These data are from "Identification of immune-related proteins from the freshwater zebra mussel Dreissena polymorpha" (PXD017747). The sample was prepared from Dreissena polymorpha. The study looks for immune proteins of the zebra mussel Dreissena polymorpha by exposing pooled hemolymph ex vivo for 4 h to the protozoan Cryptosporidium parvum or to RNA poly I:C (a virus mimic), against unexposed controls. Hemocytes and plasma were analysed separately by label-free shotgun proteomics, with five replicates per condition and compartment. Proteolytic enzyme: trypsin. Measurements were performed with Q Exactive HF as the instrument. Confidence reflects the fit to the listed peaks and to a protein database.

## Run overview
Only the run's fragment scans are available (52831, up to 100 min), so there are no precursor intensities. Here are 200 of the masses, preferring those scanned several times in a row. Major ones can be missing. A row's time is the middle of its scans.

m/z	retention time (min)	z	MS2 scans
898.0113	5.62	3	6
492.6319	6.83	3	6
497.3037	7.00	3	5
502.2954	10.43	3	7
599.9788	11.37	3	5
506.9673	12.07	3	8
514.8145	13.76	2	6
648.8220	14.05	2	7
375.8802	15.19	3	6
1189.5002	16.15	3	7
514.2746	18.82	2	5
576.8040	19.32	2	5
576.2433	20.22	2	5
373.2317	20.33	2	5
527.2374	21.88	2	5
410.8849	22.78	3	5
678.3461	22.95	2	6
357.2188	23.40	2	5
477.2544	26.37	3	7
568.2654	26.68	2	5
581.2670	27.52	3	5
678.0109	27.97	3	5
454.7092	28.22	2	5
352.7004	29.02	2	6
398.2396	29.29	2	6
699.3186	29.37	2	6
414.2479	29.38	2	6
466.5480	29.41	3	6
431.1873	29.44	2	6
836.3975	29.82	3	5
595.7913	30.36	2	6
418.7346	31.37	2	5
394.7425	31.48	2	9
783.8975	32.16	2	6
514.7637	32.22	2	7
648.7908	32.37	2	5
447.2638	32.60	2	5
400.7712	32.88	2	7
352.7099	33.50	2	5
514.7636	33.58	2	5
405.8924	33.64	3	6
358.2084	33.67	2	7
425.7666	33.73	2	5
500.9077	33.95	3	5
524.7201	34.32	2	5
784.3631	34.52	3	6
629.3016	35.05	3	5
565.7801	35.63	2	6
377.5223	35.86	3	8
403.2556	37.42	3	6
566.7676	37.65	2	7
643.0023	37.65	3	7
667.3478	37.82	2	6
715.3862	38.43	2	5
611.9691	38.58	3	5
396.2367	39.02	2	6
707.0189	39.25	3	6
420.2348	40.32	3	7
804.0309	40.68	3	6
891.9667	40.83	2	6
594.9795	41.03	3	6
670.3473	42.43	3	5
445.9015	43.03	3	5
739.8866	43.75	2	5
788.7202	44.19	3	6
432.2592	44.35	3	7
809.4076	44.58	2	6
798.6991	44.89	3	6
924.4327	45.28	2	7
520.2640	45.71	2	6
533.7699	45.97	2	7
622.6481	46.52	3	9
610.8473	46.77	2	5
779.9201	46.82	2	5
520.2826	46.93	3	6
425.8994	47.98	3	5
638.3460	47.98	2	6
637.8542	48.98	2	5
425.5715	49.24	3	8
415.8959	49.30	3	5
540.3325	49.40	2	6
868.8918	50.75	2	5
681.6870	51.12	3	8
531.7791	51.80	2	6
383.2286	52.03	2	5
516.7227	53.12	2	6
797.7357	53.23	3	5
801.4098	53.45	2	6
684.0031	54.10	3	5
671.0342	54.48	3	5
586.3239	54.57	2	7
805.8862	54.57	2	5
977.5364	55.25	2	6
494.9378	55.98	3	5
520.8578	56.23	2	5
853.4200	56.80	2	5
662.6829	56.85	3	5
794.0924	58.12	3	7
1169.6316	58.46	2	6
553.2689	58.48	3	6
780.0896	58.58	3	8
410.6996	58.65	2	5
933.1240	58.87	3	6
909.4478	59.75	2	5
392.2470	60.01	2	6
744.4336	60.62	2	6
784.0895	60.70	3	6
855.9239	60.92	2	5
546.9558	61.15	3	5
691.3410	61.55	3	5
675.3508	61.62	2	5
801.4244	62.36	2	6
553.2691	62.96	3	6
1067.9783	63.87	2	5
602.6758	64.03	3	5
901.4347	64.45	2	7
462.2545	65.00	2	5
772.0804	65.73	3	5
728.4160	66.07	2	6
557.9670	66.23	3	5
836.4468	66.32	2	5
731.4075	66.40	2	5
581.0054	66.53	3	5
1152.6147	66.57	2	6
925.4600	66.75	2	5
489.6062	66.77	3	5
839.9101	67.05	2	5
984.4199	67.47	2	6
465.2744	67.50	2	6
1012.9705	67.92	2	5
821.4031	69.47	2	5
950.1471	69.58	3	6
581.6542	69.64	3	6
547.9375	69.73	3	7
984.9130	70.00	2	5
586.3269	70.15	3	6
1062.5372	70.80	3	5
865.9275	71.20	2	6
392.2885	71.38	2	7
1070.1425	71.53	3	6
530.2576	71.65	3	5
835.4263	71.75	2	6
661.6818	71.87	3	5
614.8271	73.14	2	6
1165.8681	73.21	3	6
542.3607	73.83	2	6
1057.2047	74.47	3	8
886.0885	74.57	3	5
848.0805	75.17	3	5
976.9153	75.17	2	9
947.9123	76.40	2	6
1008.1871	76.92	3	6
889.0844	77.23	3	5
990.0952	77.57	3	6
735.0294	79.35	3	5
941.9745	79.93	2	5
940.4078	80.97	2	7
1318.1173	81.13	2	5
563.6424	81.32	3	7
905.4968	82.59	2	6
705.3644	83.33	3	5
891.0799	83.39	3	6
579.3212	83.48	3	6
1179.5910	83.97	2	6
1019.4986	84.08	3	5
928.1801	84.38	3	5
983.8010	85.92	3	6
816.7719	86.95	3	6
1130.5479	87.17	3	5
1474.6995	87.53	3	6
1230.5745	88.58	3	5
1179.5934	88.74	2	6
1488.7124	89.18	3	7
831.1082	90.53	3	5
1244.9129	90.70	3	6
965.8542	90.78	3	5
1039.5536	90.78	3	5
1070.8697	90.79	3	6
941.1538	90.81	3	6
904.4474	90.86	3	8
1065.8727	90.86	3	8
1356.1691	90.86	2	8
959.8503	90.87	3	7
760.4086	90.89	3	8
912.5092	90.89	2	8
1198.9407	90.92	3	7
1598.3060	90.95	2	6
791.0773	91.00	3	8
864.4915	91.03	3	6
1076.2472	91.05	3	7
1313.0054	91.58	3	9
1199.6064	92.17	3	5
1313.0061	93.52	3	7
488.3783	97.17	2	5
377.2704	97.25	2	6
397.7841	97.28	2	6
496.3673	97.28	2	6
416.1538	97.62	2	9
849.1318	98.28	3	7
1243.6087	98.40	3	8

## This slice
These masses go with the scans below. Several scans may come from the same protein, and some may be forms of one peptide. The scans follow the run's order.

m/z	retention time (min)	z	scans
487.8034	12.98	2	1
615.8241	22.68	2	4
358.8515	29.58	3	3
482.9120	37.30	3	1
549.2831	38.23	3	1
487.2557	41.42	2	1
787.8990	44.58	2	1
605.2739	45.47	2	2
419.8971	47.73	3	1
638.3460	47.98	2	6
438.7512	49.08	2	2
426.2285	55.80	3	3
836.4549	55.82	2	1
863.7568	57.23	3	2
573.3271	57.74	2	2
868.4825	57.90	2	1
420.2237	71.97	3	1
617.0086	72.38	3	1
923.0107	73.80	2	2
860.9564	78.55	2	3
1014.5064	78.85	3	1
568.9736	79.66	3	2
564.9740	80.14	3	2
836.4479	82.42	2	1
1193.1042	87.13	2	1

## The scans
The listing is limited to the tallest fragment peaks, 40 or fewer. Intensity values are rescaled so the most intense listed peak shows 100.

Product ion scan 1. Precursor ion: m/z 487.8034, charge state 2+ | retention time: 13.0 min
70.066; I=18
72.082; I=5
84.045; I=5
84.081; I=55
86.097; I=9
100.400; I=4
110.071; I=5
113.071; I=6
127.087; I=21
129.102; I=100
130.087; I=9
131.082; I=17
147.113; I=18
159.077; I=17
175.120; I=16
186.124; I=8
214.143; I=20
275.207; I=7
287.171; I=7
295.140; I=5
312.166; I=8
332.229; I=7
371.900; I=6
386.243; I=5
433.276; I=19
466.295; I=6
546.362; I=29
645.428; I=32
What each peak is: nothing assigned
Candidates: unidentified

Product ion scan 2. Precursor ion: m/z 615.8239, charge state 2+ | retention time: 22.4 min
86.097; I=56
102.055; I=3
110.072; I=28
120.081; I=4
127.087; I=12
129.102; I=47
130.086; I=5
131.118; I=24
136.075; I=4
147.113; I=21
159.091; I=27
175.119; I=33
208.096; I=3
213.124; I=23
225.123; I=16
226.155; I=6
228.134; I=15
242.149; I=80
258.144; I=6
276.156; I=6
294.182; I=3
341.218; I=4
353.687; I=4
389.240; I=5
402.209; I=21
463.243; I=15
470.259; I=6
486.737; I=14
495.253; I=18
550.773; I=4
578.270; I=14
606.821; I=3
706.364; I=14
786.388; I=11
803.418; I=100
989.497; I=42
What each peak is: y6 (803.42) | b2 (242.15) | imm L/I (86.10) | y7 (989.50) | y1 (175.12) | imm W (159.09) | y6²⁺ (402.21) | y7²⁺ (495.25) | b2-NH3 (225.12) | y3 (463.24) | y7-NH3²⁺ (486.74) | y4 (578.27) | y5 (706.36) | y6-NH3 (786.39) | int(PK) (226.16) | y8-NH3²⁺ (550.77) | y5²⁺ (353.69) | parent-H2O²⁺ (606.82)
Candidates:
1. LQWPKDC[+57.0215]KR | 99%
Source protein: Uncharacterized protein (DPMN_037633, A0A9D4MFQ2)

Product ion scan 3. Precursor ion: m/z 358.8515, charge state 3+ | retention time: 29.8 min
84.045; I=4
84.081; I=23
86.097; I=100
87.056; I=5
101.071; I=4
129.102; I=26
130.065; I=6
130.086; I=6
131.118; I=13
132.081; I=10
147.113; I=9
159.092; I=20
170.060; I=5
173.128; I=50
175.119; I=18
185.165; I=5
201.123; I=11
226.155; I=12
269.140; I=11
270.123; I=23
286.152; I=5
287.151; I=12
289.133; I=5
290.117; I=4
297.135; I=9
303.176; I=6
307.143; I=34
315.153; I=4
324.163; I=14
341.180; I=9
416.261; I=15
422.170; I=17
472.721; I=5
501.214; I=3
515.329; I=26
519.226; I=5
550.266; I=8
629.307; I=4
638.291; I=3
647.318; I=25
Against scan 2, this peptide measures about 156.10 Da lighter. Shifted by that mass, divided by the ion's charge: scan 2's y3 to 307.14 (y2 here), y4 to 422.17 (y3 here), y5 to 550.27 (y4 here), y6 to 647.32 (y5 here), y6²⁺ to 324.16 (y5²⁺ here).
What each peak is: imm L/I (86.10) | y2 (307.14) | y1-H2O (129.10) | y5 (647.32) | imm K-NH3 (84.08) | imm W (159.09) | y3 (422.17) | y5²⁺ (324.16) | int(PK) (226.16) | y1 (147.11) | int(PKD) (341.18) | y4 (550.27) | y1-NH3 (130.09) | y2-H2O (289.13) | y7-NH3²⁺ (472.72) | imm Q (101.07) | y2-NH3 (290.12) | y5-H2O (629.31) | imm Q-NH3 (84.05) | int(PKDC[+57.0215]) (501.21)
Candidates:
1. LQWPKDC[+57.0215]K | 99%
Source protein: Uncharacterized protein (DPMN_037633, A0A9D4MFQ2)

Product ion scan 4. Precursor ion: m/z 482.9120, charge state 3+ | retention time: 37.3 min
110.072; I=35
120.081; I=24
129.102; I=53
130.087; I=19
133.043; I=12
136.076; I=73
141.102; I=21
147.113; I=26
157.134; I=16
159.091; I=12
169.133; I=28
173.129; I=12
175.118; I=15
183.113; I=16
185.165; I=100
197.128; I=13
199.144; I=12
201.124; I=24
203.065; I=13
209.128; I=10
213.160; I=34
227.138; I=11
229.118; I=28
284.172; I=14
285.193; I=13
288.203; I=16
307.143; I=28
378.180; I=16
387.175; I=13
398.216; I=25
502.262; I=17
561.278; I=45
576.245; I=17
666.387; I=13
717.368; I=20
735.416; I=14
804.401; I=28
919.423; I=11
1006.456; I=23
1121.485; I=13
What each peak is: a2 (185.17) | imm Y (136.08) | y1-H2O (129.10) | y5 (561.28) | imm H (110.07) | b2 (213.16) | int(LD) (229.12) | y8 (804.40) | y1 (147.11) | y4 (398.22) | int(LD-CO) (201.12) | y10 (1006.46) | y7 (717.37) | y1-NH3 (130.09) | y2 (284.17) | int(DS) (203.07) | y11 (1121.49) | y9 (919.42)
Candidates:
1. IVLDSDSGVYGGHK | 99%
Source protein: 1,4-alpha-glucan branching enzyme (DPMN_007701, A0A9D4MWN9)

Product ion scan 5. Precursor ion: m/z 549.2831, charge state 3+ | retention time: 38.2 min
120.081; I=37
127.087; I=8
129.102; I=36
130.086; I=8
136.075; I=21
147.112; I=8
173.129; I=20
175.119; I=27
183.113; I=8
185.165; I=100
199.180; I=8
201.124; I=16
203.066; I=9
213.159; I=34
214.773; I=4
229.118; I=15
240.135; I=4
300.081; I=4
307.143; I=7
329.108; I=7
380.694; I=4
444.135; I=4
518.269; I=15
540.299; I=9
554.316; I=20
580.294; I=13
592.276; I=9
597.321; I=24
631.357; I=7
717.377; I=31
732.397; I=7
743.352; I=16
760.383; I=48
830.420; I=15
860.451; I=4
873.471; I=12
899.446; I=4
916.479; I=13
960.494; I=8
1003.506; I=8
Compared with scan 4, this peptide measures about 199.11 Da heavier. Shared peaks include that scan's b2. Moved by the same mass: scan 4's y4 to 597.32 (y5 here), y5 to 760.38 (y6 here), y7 to 916.48 (y8 here), y8 to 1003.51 (y9 here).
What each peak is: a2 (185.17) | y6 (760.38) | b2 (213.16) | y1 (175.12) | y5 (597.32) | imm Y (136.08) | y6-NH3 (743.35) | int(LD-CO) (201.12) | int(LD) (229.12) | y8 (916.48) | y5-NH3 (580.29) | int(DS) (203.07) | y4 (540.30) | y9 (1003.51) | y8-NH3 (899.45) | y6²⁺ (380.69)
Candidates:
1. IVLDSDSGVYGGHK[+43.0058]R | 90%
Source protein: 1,4-alpha-glucan branching enzyme (DPMN_007701, A0A9D4MWN9)

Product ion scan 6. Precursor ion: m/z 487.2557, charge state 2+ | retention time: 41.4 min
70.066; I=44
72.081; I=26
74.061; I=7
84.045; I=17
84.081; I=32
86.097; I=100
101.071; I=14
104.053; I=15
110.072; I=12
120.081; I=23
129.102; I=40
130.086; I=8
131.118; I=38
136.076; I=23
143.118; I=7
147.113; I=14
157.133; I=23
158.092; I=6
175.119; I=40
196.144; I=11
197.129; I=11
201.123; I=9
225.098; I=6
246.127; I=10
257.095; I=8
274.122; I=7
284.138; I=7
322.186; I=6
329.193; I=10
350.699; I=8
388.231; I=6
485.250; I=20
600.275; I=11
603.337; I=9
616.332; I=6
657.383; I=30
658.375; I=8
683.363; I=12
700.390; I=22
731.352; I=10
What each peak is: imm L/I (86.10) | imm P (70.07) | y1 (175.12) | y5 (700.39) | y5-NH3 (683.36) | a2 (246.13) | y2-NH3 (329.19) | y4 (603.34) | y5²⁺ (350.70) | b2 (274.12) | y1-NH3 (158.09)
Candidates:
1. LC[+57.0215]PWAK[+43.0058]R | 90%
Source protein: 1,4-alpha-glucan branching enzyme (DPMN_007701, A0A9D4MWN9)

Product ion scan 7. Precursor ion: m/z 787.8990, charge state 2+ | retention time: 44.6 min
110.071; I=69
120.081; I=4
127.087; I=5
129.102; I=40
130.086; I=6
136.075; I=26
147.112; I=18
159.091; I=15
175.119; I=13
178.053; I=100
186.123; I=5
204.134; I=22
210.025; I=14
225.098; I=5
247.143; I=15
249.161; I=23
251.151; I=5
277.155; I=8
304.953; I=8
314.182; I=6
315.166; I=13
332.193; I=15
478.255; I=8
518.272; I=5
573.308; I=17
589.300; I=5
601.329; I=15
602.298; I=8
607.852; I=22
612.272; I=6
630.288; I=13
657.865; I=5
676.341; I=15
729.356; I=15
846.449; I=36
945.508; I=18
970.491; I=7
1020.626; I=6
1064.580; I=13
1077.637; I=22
What each peak is: imm H (110.07) | y1-H2O (129.10) | y8 (846.45) | imm Y (136.08) | a2 (249.16) | y2 (204.13) | y9 (945.51) | y1 (147.11) | y6 (676.34) | b6 (729.36) | imm W (159.09) | y3 (332.19) | y3-NH3 (315.17) | b5 (630.29) | b2 (277.16) | b9 (970.49) | b5-H2O (612.27) | y3-H2O (314.18) | y1-NH3 (130.09) | y4 (518.27) | y2-H2O (186.12) | int(SH) (225.10)
Candidates:
1. IYESHVGIASWQGK | 99%
Source protein: 1,4-alpha-glucan branching enzyme (DPMN_007701, A0A9D4MWN9)

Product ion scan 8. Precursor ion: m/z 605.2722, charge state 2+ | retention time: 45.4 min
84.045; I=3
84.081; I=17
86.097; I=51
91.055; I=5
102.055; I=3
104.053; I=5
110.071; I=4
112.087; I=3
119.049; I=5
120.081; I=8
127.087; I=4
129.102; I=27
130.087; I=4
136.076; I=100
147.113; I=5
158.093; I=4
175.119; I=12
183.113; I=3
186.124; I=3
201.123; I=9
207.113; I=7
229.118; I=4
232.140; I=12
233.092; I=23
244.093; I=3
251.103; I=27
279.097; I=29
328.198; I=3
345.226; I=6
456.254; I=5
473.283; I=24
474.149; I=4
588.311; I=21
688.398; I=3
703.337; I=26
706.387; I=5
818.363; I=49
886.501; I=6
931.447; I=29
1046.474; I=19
What each peak is: imm Y (136.08) | imm L/I (86.10) | y7 (818.36) | b2 (279.10) | y8 (931.45) | a2 (251.10) | y6 (703.34) | y4 (473.28) | y5 (588.31) | y9 (1046.47) | y1 (175.12) | y2 (232.14) | int(DI-CO) (201.12) | y3 (345.23) | y4-NH3 (456.25) | y1-NH3 (158.09) | int(DI) (229.12) | int(DDDQ) (474.15) | imm Q-NH3 (84.05) | imm R-NH3 (112.09) | int(DQ) (244.09) | y3-NH3 (328.20)
Candidates:
1. YDIDDDQLGR | 99%
Source protein: Uncharacterized protein (DPMN_037633, A0A9D4MFQ2)

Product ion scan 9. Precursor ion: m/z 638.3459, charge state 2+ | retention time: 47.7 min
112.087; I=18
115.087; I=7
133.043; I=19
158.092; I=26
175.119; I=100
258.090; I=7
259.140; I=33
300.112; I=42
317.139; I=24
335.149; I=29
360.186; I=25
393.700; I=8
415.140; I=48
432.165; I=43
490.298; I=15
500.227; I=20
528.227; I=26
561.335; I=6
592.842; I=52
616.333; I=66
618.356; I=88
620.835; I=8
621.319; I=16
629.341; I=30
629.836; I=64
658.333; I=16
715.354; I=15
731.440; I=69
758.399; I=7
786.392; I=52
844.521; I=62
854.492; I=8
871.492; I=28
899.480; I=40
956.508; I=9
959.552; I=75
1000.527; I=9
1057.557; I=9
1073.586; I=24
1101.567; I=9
What each peak is: y1 (175.12) | y6 (618.36) | y9 (959.55) | y7 (731.44) | parent-NH3²⁺ (629.84) | y8 (844.52) | b7 (786.39) | b3-NH3 (415.14) | b3 (432.17) | b2-NH3 (300.11) | b8 (899.48) | y2-NH3 (259.14) | parent-H2O²⁺ (629.34) | b4-NH3 (528.23) | y1-NH3 (158.09) | y3-NH3 (360.19) | b2 (317.14) | a1 (133.04) | imm R-NH3 (112.09) | b5 (658.33) | b6 (715.35) | y4 (490.30) | b10 (1101.57) | b9 (1000.53) | b7²⁺ (393.70) | a7 (758.40) | y5 (561.34)
Candidates:
1. C[+57.0215]RDIIGALTTR | 99%
Source protein: Uncharacterized protein (DPMN_037633, A0A9D4MFQ2)

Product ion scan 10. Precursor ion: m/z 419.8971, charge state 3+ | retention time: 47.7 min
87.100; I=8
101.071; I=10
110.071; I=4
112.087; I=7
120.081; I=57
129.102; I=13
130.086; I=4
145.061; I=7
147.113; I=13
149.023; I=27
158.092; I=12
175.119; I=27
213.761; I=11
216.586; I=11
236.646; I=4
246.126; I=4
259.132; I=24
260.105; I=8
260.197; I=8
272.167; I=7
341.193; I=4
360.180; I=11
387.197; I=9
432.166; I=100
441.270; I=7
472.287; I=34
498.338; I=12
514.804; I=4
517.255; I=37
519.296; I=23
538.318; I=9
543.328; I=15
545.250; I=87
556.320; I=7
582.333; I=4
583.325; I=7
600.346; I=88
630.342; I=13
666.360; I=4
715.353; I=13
What each peak is: b3 (432.17) | y6 (600.35) | b4 (545.25) | a4 (517.26) | y4 (472.29) | y1 (175.12) | y5 (543.33) | b6 (715.35) | y1-NH3 (158.09) | b3²⁺ (216.59) | y5²⁺ (272.17) | y6-NH3 (583.33) | imm R-NH3 (112.09) | y3-H2O (341.19) | y4²⁺ (236.65) | y6-H2O (582.33)
Candidates:
1. C[+57.0215]RDIIGALT[-18.0106]TR | 45%
2. C[+57.0215]RDIIGALTT[-18.0106]R | 45%
Too few site-determining ions to place the modification firmly.
Source protein: Uncharacterized protein (DPMN_037633, A0A9D4MFQ2)

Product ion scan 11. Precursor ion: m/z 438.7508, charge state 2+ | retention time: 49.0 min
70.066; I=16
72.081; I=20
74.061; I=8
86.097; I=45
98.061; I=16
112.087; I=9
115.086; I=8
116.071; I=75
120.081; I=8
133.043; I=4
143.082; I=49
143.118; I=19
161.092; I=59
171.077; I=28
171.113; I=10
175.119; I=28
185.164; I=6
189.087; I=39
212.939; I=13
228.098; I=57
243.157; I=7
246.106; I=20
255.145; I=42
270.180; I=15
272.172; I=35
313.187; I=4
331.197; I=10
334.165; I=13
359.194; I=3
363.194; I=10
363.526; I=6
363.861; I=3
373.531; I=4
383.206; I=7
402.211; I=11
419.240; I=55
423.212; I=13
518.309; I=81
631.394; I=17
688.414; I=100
What each peak is: y6 (688.41) | y4 (518.31) | a2 (161.09) | b3-H2O (228.10) | imm L/I (86.10) | b2 (189.09) | b2-H2O (171.08) | y1 (175.12) | b3 (246.11) | int(GL-CO) (143.12) | y5 (631.39) | a4 (331.20) | int(GL) (171.11) | imm R-NH3 (112.09) | a1 (74.06) | b4 (359.19)
Candidates:
1. TSGLTNKR | 35%
2. something unlisted | 65%
Source protein: BZIP domain-containing protein (DPMN_041326, A0A9D4HTU2), if the peptide is right

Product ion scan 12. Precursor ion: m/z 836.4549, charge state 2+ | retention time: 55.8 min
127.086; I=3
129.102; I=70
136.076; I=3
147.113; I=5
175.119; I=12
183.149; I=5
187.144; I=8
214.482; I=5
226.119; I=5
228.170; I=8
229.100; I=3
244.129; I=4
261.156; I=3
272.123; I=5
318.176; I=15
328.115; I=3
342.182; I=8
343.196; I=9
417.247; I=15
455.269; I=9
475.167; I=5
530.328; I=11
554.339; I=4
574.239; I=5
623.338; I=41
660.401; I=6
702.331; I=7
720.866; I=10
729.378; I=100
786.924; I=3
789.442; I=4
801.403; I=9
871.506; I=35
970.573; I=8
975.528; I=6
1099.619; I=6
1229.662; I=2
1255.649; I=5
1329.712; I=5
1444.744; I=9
What each peak is: y1-H2O (129.10) | y8 (871.51) | y4 (417.25) | y3 (318.18) | y5 (530.33) | int(PMIL) (455.27) | y13 (1444.74) | b7 (801.40) | b3 (343.20) | int(PMI) (342.18) | y9 (970.57) | b2 (228.17) | b6 (702.33) | y10 (1099.62) | y1 (147.11) | int(DTEE) (475.17) | b11 (1255.65) | y12 (1329.71) | y2-NH3 (244.13) | int(PMILV) (554.34) | y14²⁺ (786.92) | y2 (261.16)
Candidates:
1. VKDTEEVPMILVGNK | 99%
Source protein: small monomeric GTPase (DPMN_121582, A0A9D4GQZ5)

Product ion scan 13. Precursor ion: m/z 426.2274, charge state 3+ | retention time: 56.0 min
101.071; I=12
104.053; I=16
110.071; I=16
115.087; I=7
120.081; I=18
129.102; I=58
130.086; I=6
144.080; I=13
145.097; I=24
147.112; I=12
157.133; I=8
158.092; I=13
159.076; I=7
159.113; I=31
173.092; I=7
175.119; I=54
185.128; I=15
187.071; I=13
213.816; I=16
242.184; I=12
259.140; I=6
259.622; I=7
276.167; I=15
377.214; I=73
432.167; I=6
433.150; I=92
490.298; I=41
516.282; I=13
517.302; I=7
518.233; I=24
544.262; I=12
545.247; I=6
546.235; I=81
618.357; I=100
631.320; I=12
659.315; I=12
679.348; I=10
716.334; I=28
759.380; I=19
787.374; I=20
What each peak is: y6 (618.36) | b3 (433.15) | b4 (546.24) | y3 (377.21) | y1 (175.12) | y4 (490.30) | b6 (716.33) | b7 (787.37) | a7 (759.38) | int(AL) (185.13) | y2 (276.17) | y1-NH3 (158.09) | a5 (631.32) | b5 (659.32) | int(AL-CO) (157.13) | y2-NH3 (259.14)
Candidates:
1. C[+57.0215]R[+0.9840]DIIGALTTR | 45%
2. something unlisted | 55%
Source protein: Uncharacterized protein (DPMN_037633, A0A9D4MFQ2), if the peptide is right

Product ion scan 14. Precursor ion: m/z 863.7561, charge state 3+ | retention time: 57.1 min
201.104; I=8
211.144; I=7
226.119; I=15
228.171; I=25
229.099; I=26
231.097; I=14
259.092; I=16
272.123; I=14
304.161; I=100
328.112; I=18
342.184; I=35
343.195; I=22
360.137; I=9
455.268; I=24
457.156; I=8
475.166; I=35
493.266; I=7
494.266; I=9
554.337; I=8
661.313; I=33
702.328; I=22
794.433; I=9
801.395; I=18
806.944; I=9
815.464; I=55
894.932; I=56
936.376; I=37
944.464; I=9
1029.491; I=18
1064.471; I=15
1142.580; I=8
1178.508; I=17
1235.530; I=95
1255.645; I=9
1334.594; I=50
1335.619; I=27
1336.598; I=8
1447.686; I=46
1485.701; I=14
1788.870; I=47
Compared with scan 12, the neutral mass is about 917.35 Da heavier. The peaks in common include that scan's b2, b3, b6, b7 and b11. Moved by the same mass: that scan's y1 to 1064.47 (y8 here), y2 to 1178.51 (y9 here), y3 to 1235.53 (y10 here), y4 to 1334.59 (y11 here), y5 to 1447.69 (y12 here).
What each peak is: y2 (304.16) | y10 (1235.53) | y15²⁺ (894.93) | y11 (1334.59) | y15 (1788.87) | y12 (1447.69) | y7 (936.38) | int(PMI) (342.18) | int(DTEE) (475.17) | y5 (661.31) | int(PM) (229.10) | b2 (228.17) | int(PMIL) (455.27) | b6 (702.33) | b3 (343.20) | b7 (801.40) | b9 (1029.49) | y9 (1178.51) | int(EE) (259.09) | y8 (1064.47) | int(TE) (231.10) | int(TEE) (360.14) | b11 (1255.65) | y16²⁺ (944.46) | b10 (1142.58) | int(PMILV) (554.34) | int(PM-CO) (201.10) | b2-NH3 (211.14)
Candidates:
1. VKDTEEVPMILVGNKC[+57.0215]DLEDER | 99%
Source protein: small monomeric GTPase (DPMN_121582, A0A9D4GQZ5)

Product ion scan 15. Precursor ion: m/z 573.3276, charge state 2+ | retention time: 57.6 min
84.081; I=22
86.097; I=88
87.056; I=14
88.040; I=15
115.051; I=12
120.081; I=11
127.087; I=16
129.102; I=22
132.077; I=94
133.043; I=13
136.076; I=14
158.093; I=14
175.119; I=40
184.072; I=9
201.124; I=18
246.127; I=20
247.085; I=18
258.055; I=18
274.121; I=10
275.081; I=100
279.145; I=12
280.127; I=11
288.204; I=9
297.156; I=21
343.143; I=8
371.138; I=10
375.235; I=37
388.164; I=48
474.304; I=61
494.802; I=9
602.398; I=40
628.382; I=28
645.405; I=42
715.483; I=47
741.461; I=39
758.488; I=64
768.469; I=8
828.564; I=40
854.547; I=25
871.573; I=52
What each peak is: b2 (275.08) | imm L/I (86.10) | y6 (758.49) | y4 (474.30) | y7 (871.57) | b3 (388.16) | y5 (645.41) | y1 (175.12) | y6-NH3 (741.46) | y3 (375.24) | y5-NH3 (628.38) | y7-NH3 (854.55) | int(C[+57.0215]L-CO) (246.13) | a2 (247.09) | int(SI) (201.12) | b2-NH3 (258.06) | a1 (87.06) | y1-NH3 (158.09) | imm C(cam) (133.04) | b3-NH3 (371.14) | int(C[+57.0215]L) (274.12) | y2 (288.20)
Candidates:
1. NC[+57.0215]LLK[+43.0058]VSIR | 90%
Source protein: Uncharacterized protein (DPMN_037633, A0A9D4MFQ2)

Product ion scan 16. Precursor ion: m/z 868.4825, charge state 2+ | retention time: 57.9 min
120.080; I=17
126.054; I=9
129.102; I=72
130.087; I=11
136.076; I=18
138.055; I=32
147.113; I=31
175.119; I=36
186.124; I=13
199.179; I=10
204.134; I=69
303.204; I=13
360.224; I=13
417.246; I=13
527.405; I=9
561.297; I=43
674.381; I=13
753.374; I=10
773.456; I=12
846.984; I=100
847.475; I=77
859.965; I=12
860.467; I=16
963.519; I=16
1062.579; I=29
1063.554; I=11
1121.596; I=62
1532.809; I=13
What each peak is: y1-H2O (129.10) | y2 (204.13) | y7 (561.30) | y1 (147.11) | b8 (1062.58) | imm Y (136.08) | b7 (963.52) | parent-NH3²⁺ iso1 (860.47) | y2-H2O (186.12) | y5 (417.25) | y3 (303.20) | y8 (674.38) | b14 (1532.81) | y4 (360.22) | y9 (773.46) | parent-NH3²⁺ (859.97) | y1-NH3 (130.09)
Candidates:
1. MREYK[+43.0058]LVVLGSGGVGK | 80%
2. something unlisted | 20%
Source protein: small monomeric GTPase (DPMN_121582, A0A9D4GQZ5), if the peptide is right

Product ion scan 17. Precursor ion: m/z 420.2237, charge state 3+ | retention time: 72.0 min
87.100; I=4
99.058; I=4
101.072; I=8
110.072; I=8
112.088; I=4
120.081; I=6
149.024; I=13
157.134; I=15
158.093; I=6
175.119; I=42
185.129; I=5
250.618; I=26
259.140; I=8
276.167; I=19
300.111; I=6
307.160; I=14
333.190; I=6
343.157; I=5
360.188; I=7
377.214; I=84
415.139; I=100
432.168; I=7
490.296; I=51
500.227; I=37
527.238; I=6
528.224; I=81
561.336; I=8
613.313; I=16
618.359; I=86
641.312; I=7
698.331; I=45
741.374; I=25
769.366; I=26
Against scan 9, the neutral mass is about 17.03 Da lighter. The peaks in common include scan 9's y1, y4, y5 and y6. Shifted by that mass: scan 9's b2 to 300.11, b3 to 415.14, b5 to 641.31, b6 to 698.33, b7 to 769.37.
What each peak is: b3 (415.14) | y6 (618.36) | y3 (377.21) | b4 (528.22) | y4 (490.30) | b6 (698.33) | y1 (175.12) | a4 (500.23) | b7 (769.37) | a7 (741.37) | y2 (276.17) | a5 (613.31) | int(AL-CO) (157.13) | y5 (561.34) | y2-NH3 (259.14) | b5 (641.31) | y3-NH3 (360.19) | y1-NH3 (158.09) | b2 (300.11) | int(AL) (185.13) | imm R-NH3 (112.09)
Candidates:
1. C[+39.9949]RDIIGALTTR | 75%
2. something unlisted | 25%
Source protein: Uncharacterized protein (DPMN_037633, A0A9D4MFQ2), if the peptide is right

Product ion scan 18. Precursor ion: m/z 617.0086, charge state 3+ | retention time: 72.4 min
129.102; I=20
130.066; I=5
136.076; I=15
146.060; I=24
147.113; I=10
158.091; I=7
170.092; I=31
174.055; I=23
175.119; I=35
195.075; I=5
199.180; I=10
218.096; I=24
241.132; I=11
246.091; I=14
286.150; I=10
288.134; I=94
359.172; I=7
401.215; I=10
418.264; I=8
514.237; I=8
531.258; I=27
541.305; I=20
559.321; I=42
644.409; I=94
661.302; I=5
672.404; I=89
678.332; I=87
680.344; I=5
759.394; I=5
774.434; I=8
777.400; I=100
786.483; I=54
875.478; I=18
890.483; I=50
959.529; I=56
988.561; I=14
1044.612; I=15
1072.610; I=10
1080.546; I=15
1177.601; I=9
What each peak is: y6 (777.40) | int(PW[+3.9949]) (288.13) | a6 (644.41) | b6 (672.40) | y5 (678.33) | b8 (959.53) | y7 (890.48) | b5 (559.32) | y1 (175.12) | y4 (531.26) | b5-H2O (541.31) | y8 (1080.55) | a9 (1044.61) | b2-NH3 (241.13) | b9 (1072.61) | y2-NH3 (286.15) | int(IPW[+3.9949]) (401.22) | y9 (1177.60) | y4-NH3 (514.24) | y1-NH3 (158.09) | y5-NH3 (661.30)
Candidates:
1. RTITSIPW[+3.9949]IVFNNQR | 90%
Source protein: Uncharacterized protein (DPMN_037633, A0A9D4MFQ2)

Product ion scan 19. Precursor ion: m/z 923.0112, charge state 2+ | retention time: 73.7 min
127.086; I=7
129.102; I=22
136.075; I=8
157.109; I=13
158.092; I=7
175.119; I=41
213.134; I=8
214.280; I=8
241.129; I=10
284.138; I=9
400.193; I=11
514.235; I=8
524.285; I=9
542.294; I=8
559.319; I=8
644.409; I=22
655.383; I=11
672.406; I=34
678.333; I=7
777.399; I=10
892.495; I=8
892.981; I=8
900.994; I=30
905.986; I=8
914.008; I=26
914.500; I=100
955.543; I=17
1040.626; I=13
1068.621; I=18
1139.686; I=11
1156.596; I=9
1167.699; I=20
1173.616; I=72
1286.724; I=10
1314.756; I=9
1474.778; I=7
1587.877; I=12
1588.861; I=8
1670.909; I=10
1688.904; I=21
Compared with scan 18, the neutral mass is about 4.00 Da lighter. Recurring here: that scan's b5, b6, y1, y5 and y6. Shifted by that mass: that scan's b8 to 955.54, b9 to 1068.62, y9 to 1173.62.
What each peak is: parent-NH3²⁺ (914.50) | y9 (1173.62) | y1 (175.12) | b6 (672.41) | parent-H2O²⁺ (914.01) | a6 (644.41) | y14 (1688.90) | b10 (1167.70) | b9 (1068.62) | b8 (955.54) | y1-H2O (157.11) | a9 (1040.63) | y13 (1587.88) | b6-NH3 (655.38) | y3-NH3 (400.19) | b2-NH3 (241.13) | b14 (1670.91) | y6 (777.40) | int(PW) (284.14) | b11 (1314.76) | y9-NH3 (1156.60) | b5 (559.32) | b5-NH3 (542.29) | y4-NH3 (514.24) | y5 (678.33) | y12 (1474.78) | y1-NH3 (158.09)
Candidates:
1. RTITSIPWIVFNNQR | 99%
Source protein: Uncharacterized protein (DPMN_037633, A0A9D4MFQ2)

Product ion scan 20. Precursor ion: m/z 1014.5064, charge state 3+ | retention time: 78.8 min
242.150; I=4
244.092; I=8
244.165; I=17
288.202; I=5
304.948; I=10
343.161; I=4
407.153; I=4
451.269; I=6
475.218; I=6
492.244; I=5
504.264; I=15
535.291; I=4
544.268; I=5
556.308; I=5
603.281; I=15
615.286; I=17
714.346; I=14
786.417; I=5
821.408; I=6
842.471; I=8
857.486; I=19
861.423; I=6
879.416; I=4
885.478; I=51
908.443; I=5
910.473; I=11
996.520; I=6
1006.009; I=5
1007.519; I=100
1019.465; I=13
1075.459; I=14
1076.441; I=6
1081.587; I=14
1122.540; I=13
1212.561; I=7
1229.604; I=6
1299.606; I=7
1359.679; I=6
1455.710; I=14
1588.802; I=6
What each peak is: y8 (1007.52) | b7 (885.48) | a7 (857.49) | int(PVYDQ) (603.28) | y8²⁺ (504.26) | int(PPEQYV) (714.35) | y11 (1455.71) | b9 (1081.59) | y9 (1122.54) | y7 (910.47) | int(DQ) (244.09) | b11 (1359.68) | int(PVYD) (475.22) | b6 (786.42) | y4 (556.31) | int(YDQ) (407.15) | int(DQV) (343.16)
Candidates:
1. VTREEK[+43.0058]VPVYDQVFWDPPEQYVFK | 40%
2. something unlisted | 60%
Source protein: 1,4-alpha-glucan branching enzyme (DPMN_007701, A0A9D4MWN9), if the peptide is right

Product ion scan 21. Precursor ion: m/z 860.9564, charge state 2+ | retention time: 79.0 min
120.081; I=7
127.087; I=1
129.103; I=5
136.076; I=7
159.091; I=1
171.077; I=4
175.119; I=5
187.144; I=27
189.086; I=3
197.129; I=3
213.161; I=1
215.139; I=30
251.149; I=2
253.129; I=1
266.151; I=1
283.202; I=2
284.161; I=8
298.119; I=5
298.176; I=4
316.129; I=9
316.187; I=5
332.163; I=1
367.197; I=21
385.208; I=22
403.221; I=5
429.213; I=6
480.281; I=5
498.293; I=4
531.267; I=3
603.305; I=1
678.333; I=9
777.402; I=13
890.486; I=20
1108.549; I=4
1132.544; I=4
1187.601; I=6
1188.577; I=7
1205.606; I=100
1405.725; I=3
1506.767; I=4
Against scan 19, this peptide measures about 124.11 Da lighter. Recurring here: that scan's y1, y5 and y6.
What each peak is: y9 (1205.61) | b2 (215.14) | a2 (187.14) | b4-H2O (385.21) | y7 (890.49) | y6 (777.40) | int(PW[+31.9898]) (316.13) | y5 (678.33) | y9-NH3 (1188.58) | imm F (120.08) | int(IPW[+31.9898]) (429.21) | b3 (316.19) | b4 (403.22) | y1 (175.12) | y8 (1108.55) | y12 (1506.77) | int(TS-H2O) (171.08) | b3-H2O (298.18) | b5-H2O (498.29) | y11 (1405.73) | y4 (531.27) | b2-H2O (197.13) | int(TS) (189.09) | y9²⁺ (603.31) | int(IV) (213.16) | imm W (159.09) | int(W[+31.9898]I) (332.16)
Candidates:
1. TITSIPW[+31.9898]IVFNNQR | 90%
Source protein: Uncharacterized protein (DPMN_037633, A0A9D4MFQ2)

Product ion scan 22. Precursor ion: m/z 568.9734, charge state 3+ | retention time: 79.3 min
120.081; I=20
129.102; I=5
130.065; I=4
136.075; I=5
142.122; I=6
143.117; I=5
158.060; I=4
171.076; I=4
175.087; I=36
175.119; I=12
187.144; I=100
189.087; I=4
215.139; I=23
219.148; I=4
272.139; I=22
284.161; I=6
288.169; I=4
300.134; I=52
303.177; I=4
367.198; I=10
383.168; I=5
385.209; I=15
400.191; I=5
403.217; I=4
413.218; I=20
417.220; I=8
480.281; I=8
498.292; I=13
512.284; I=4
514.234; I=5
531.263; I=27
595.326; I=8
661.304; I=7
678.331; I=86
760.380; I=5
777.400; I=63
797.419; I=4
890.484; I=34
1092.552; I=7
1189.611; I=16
Relative to scan 21, this peptide measures about 16.00 Da lighter. The peaks in common include scan 21's b2, b4, y1, y4, y5, y6 and y7. Shifted by that mass: scan 21's y8 to 1092.55, y9 to 1189.61.
What each peak is: a2 (187.14) | y5 (678.33) | y6 (777.40) | int(PW[+15.9949]) (300.13) | y7 (890.48) | y4 (531.26) | b2 (215.14) | int(PW[+15.9949]-CO) (272.14) | int(IPW[+15.9949]) (413.22) | imm F (120.08) | y9 (1189.61) | b4-H2O (385.21) | b5-H2O (498.29) | y1 (175.12) | y3 (417.22) | y8 (1092.55) | y5-NH3 (661.30) | y3-NH3 (400.19) | y4-NH3 (514.23) | y6-NH3 (760.38) | y2 (303.18) | int(PW[+15.9949]IV) (512.28) | b7-H2O (797.42) | b4 (403.22) | int(TS) (189.09) | int(TS-H2O) (171.08)
Candidates:
1. TITSIPW[+15.9949]IVFNNQR | 90%
Source protein: Uncharacterized protein (DPMN_037633, A0A9D4MFQ2)

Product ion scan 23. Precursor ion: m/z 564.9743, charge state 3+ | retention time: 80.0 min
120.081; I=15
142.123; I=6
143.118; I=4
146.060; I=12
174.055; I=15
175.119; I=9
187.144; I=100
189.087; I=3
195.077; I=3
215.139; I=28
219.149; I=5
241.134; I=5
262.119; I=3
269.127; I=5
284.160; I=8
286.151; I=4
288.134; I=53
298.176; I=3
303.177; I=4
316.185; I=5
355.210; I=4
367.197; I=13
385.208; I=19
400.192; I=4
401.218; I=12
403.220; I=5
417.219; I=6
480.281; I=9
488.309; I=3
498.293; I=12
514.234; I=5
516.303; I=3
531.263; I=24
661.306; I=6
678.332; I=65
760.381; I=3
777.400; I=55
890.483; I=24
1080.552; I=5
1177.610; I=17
Relative to scan 18, this peptide measures about 156.10 Da lighter. Recurring here: that scan's y1, y4, y5, y6, y7, y8 and y9. Moved by the same mass: that scan's b5 to 403.22 (b4 here), b6 to 516.30 (b5 here).
What each peak is: a2 (187.14) | y5 (678.33) | y6 (777.40) | int(PW[+3.9949]) (288.13) | b2 (215.14) | y4 (531.26) | y7 (890.48) | b4-H2O (385.21) | y9 (1177.61) | imm F (120.08) | int(IPW[+3.9949]) (401.22) | b5-H2O (498.29) | y1 (175.12) | y3 (417.22) | y5-NH3 (661.31) | y8 (1080.55) | y4-NH3 (514.23) | b3 (316.19) | b4 (403.22) | y3-NH3 (400.19) | y2 (303.18) | y2-NH3 (286.15) | b5 (516.30) | a5 (488.31) | int(TS) (189.09) | b3-H2O (298.18) | int(FN) (262.12)
Candidates:
1. TITSIPW[+3.9949]IVFNNQR | 90%
Source protein: Uncharacterized protein (DPMN_037633, A0A9D4MFQ2)

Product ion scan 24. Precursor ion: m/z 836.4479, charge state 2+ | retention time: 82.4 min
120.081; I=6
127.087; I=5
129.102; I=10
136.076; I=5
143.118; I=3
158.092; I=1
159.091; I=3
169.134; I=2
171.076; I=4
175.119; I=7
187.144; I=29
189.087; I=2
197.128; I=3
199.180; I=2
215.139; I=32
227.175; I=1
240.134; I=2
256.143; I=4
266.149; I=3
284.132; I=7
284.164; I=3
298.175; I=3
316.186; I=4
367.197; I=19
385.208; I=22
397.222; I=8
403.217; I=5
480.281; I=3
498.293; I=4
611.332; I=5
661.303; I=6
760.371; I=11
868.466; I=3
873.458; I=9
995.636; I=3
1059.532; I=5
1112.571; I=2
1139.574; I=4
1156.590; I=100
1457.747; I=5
What each peak is: y9 (1156.59) | b2 (215.14) | a2 (187.14) | b4-H2O (385.21) | y6 (760.37) | y7 (873.46) | int(IPW) (397.22) | y1 (175.12) | y5 (661.30) | imm F (120.08) | b4 (403.22) | y12 (1457.75) | y8 (1059.53) | int(TS-H2O) (171.08) | b5-H2O (498.29) | b3 (316.19) | b3-H2O (298.18) | imm W (159.09) | b2-H2O (197.13) | int(TS) (189.09) | y1-NH3 (158.09)
Candidates:
1. TITSIPWIVFN[-17.0265]NQR | 30%
2. TITSIPWIVFNN[-17.0265]QR | 30%
3. TITSIPWIVFNNQ[-17.0265]R | 10%
4. something unlisted | 30%
Too few site-determining ions to place the modification firmly.
Source protein: Uncharacterized protein (DPMN_037633, A0A9D4MFQ2), if the peptide is right

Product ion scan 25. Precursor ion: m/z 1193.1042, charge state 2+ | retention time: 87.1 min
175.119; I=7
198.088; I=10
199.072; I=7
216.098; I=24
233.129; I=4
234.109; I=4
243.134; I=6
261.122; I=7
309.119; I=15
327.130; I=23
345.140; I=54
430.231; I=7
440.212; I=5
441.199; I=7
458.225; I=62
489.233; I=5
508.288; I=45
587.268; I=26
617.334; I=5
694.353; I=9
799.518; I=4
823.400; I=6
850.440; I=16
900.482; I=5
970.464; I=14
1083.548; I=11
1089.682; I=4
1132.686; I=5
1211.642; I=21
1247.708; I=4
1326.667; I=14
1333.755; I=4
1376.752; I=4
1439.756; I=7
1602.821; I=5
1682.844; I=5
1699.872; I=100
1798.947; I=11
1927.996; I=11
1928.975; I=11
What each peak is: y14 (1699.87) | b4 (458.23) | b3 (345.14) | y4 (508.29) | b5 (587.27) | int(SQ) (216.10) | b3-H2O (327.13) | y10 (1211.64) | y14²⁺ (850.44) | y8 (970.46) | y11 (1326.67) | y9 (1083.55) | y15 (1798.95) | y16 (1928.00) | int(SQ-H2O) (198.09) | y6 (694.35) | y1 (175.12) | a4 (430.23) | y12 (1439.76) | int(PY) (261.12) | b2-H2O (199.07) | b4-NH3 (441.20) | int(IE) (243.13) | y7 (823.40) | y13 (1602.82) | y14-NH3 (1682.84) | int(EVPY) (489.23) | int(PYIDK) (617.33) | b4-H2O (440.21) | int(PY-CO) (233.13)
Candidates:
1. [+42.0106]-SSQIEVPYIDKLFEADGYLR | 99%
Source protein: 1,4-alpha-glucan branching enzyme (DPMN_007701, A0A9D4MWN9)

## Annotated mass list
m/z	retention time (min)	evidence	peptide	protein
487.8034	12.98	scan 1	unlabelled	-
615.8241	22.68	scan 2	LQWPKDC[+57.0215]KR	Uncharacterized protein (A0A9D4MFQ2)
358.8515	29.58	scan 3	LQWPKDC[+57.0215]K	Uncharacterized protein (A0A9D4MFQ2)
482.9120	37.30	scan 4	IVLDSDSGVYGGHK	1,4-alpha-glucan branching enzyme (A0A9D4MWN9)
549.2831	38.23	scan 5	IVLDSDSGVYGGHK[+43.0058]R	1,4-alpha-glucan branching enzyme (A0A9D4MWN9)
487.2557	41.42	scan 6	LC[+57.0215]PWAK[+43.0058]R	1,4-alpha-glucan branching enzyme (A0A9D4MWN9)
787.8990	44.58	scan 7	IYESHVGIASWQGK	1,4-alpha-glucan branching enzyme (A0A9D4MWN9)
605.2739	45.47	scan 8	YDIDDDQLGR	Uncharacterized protein (A0A9D4MFQ2)
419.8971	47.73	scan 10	C[+57.0215]RDIIGALT[-18.0106]TR (site uncertain)	Uncharacterized protein (A0A9D4MFQ2)
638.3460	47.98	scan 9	C[+57.0215]RDIIGALTTR	Uncharacterized protein (A0A9D4MFQ2)
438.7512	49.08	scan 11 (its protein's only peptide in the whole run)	TSGLTNKR (only a guess)	BZIP domain-containing protein (A0A9D4HTU2), if the peptide is right (rests on one peptide)
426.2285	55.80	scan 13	C[+57.0215]R[+0.9840]DIIGALTTR (only a guess)	Uncharacterized protein (A0A9D4MFQ2), if the peptide is right
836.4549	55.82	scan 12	VKDTEEVPMILVGNK	small monomeric GTPase (A0A9D4GQZ5)
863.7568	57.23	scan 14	VKDTEEVPMILVGNKC[+57.0215]DLEDER	small monomeric GTPase (A0A9D4GQZ5)
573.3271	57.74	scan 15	NC[+57.0215]LLK[+43.0058]VSIR	Uncharacterized protein (A0A9D4MFQ2)
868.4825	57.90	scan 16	MREYK[+43.0058]LVVLGSGGVGK (uncertain)	small monomeric GTPase (A0A9D4GQZ5), if the peptide is right
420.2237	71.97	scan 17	C[+39.9949]RDIIGALTTR (uncertain)	Uncharacterized protein (A0A9D4MFQ2), if the peptide is right
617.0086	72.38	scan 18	RTITSIPW[+3.9949]IVFNNQR	Uncharacterized protein (A0A9D4MFQ2)
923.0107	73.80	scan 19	RTITSIPWIVFNNQR	Uncharacterized protein (A0A9D4MFQ2)
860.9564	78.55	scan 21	TITSIPW[+31.9898]IVFNNQR	Uncharacterized protein (A0A9D4MFQ2)
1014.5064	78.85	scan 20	VTREEK[+43.0058]VPVYDQVFWDPPEQYVFK (only a guess)	1,4-alpha-glucan branching enzyme (A0A9D4MWN9), if the peptide is right
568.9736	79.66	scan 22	TITSIPW[+15.9949]IVFNNQR	Uncharacterized protein (A0A9D4MFQ2)
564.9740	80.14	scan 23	TITSIPW[+3.9949]IVFNNQR	Uncharacterized protein (A0A9D4MFQ2)
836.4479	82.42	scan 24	TITSIPWIVFN[-17.0265]NQR (only a guess)	Uncharacterized protein (A0A9D4MFQ2), if the peptide is right
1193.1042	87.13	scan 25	[+42.0106]-SSQIEVPYIDKLFEADGYLR	1,4-alpha-glucan branching enzyme (A0A9D4MWN9)

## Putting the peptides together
- Scans 2, 3, 8, 9, 10, 15, 18, 19, 21, 22 and 23: 7 peptides of Uncharacterized protein (DPMN_037633, A0A9D4MFQ2). These scans cover residues 29-47, 56-64 and 77-102 of its 134 residues. Scans 13, 17 and 24 may belong here too.
- Scans 4, 5, 6, 7 and 25: 5 peptides of 1,4-alpha-glucan branching enzyme (DPMN_007701, A0A9D4MWN9). These scans cover residues 2-21, 139-145, 181-194 and 637-651 of its 688 residues. Scan 20 may belong here too.
- Scans 12 and 14: 2 peptides of small monomeric GTPase (DPMN_121582, A0A9D4GQZ5). These scans cover residues 103-124 of its 187 residues. Scan 16 may belong here too.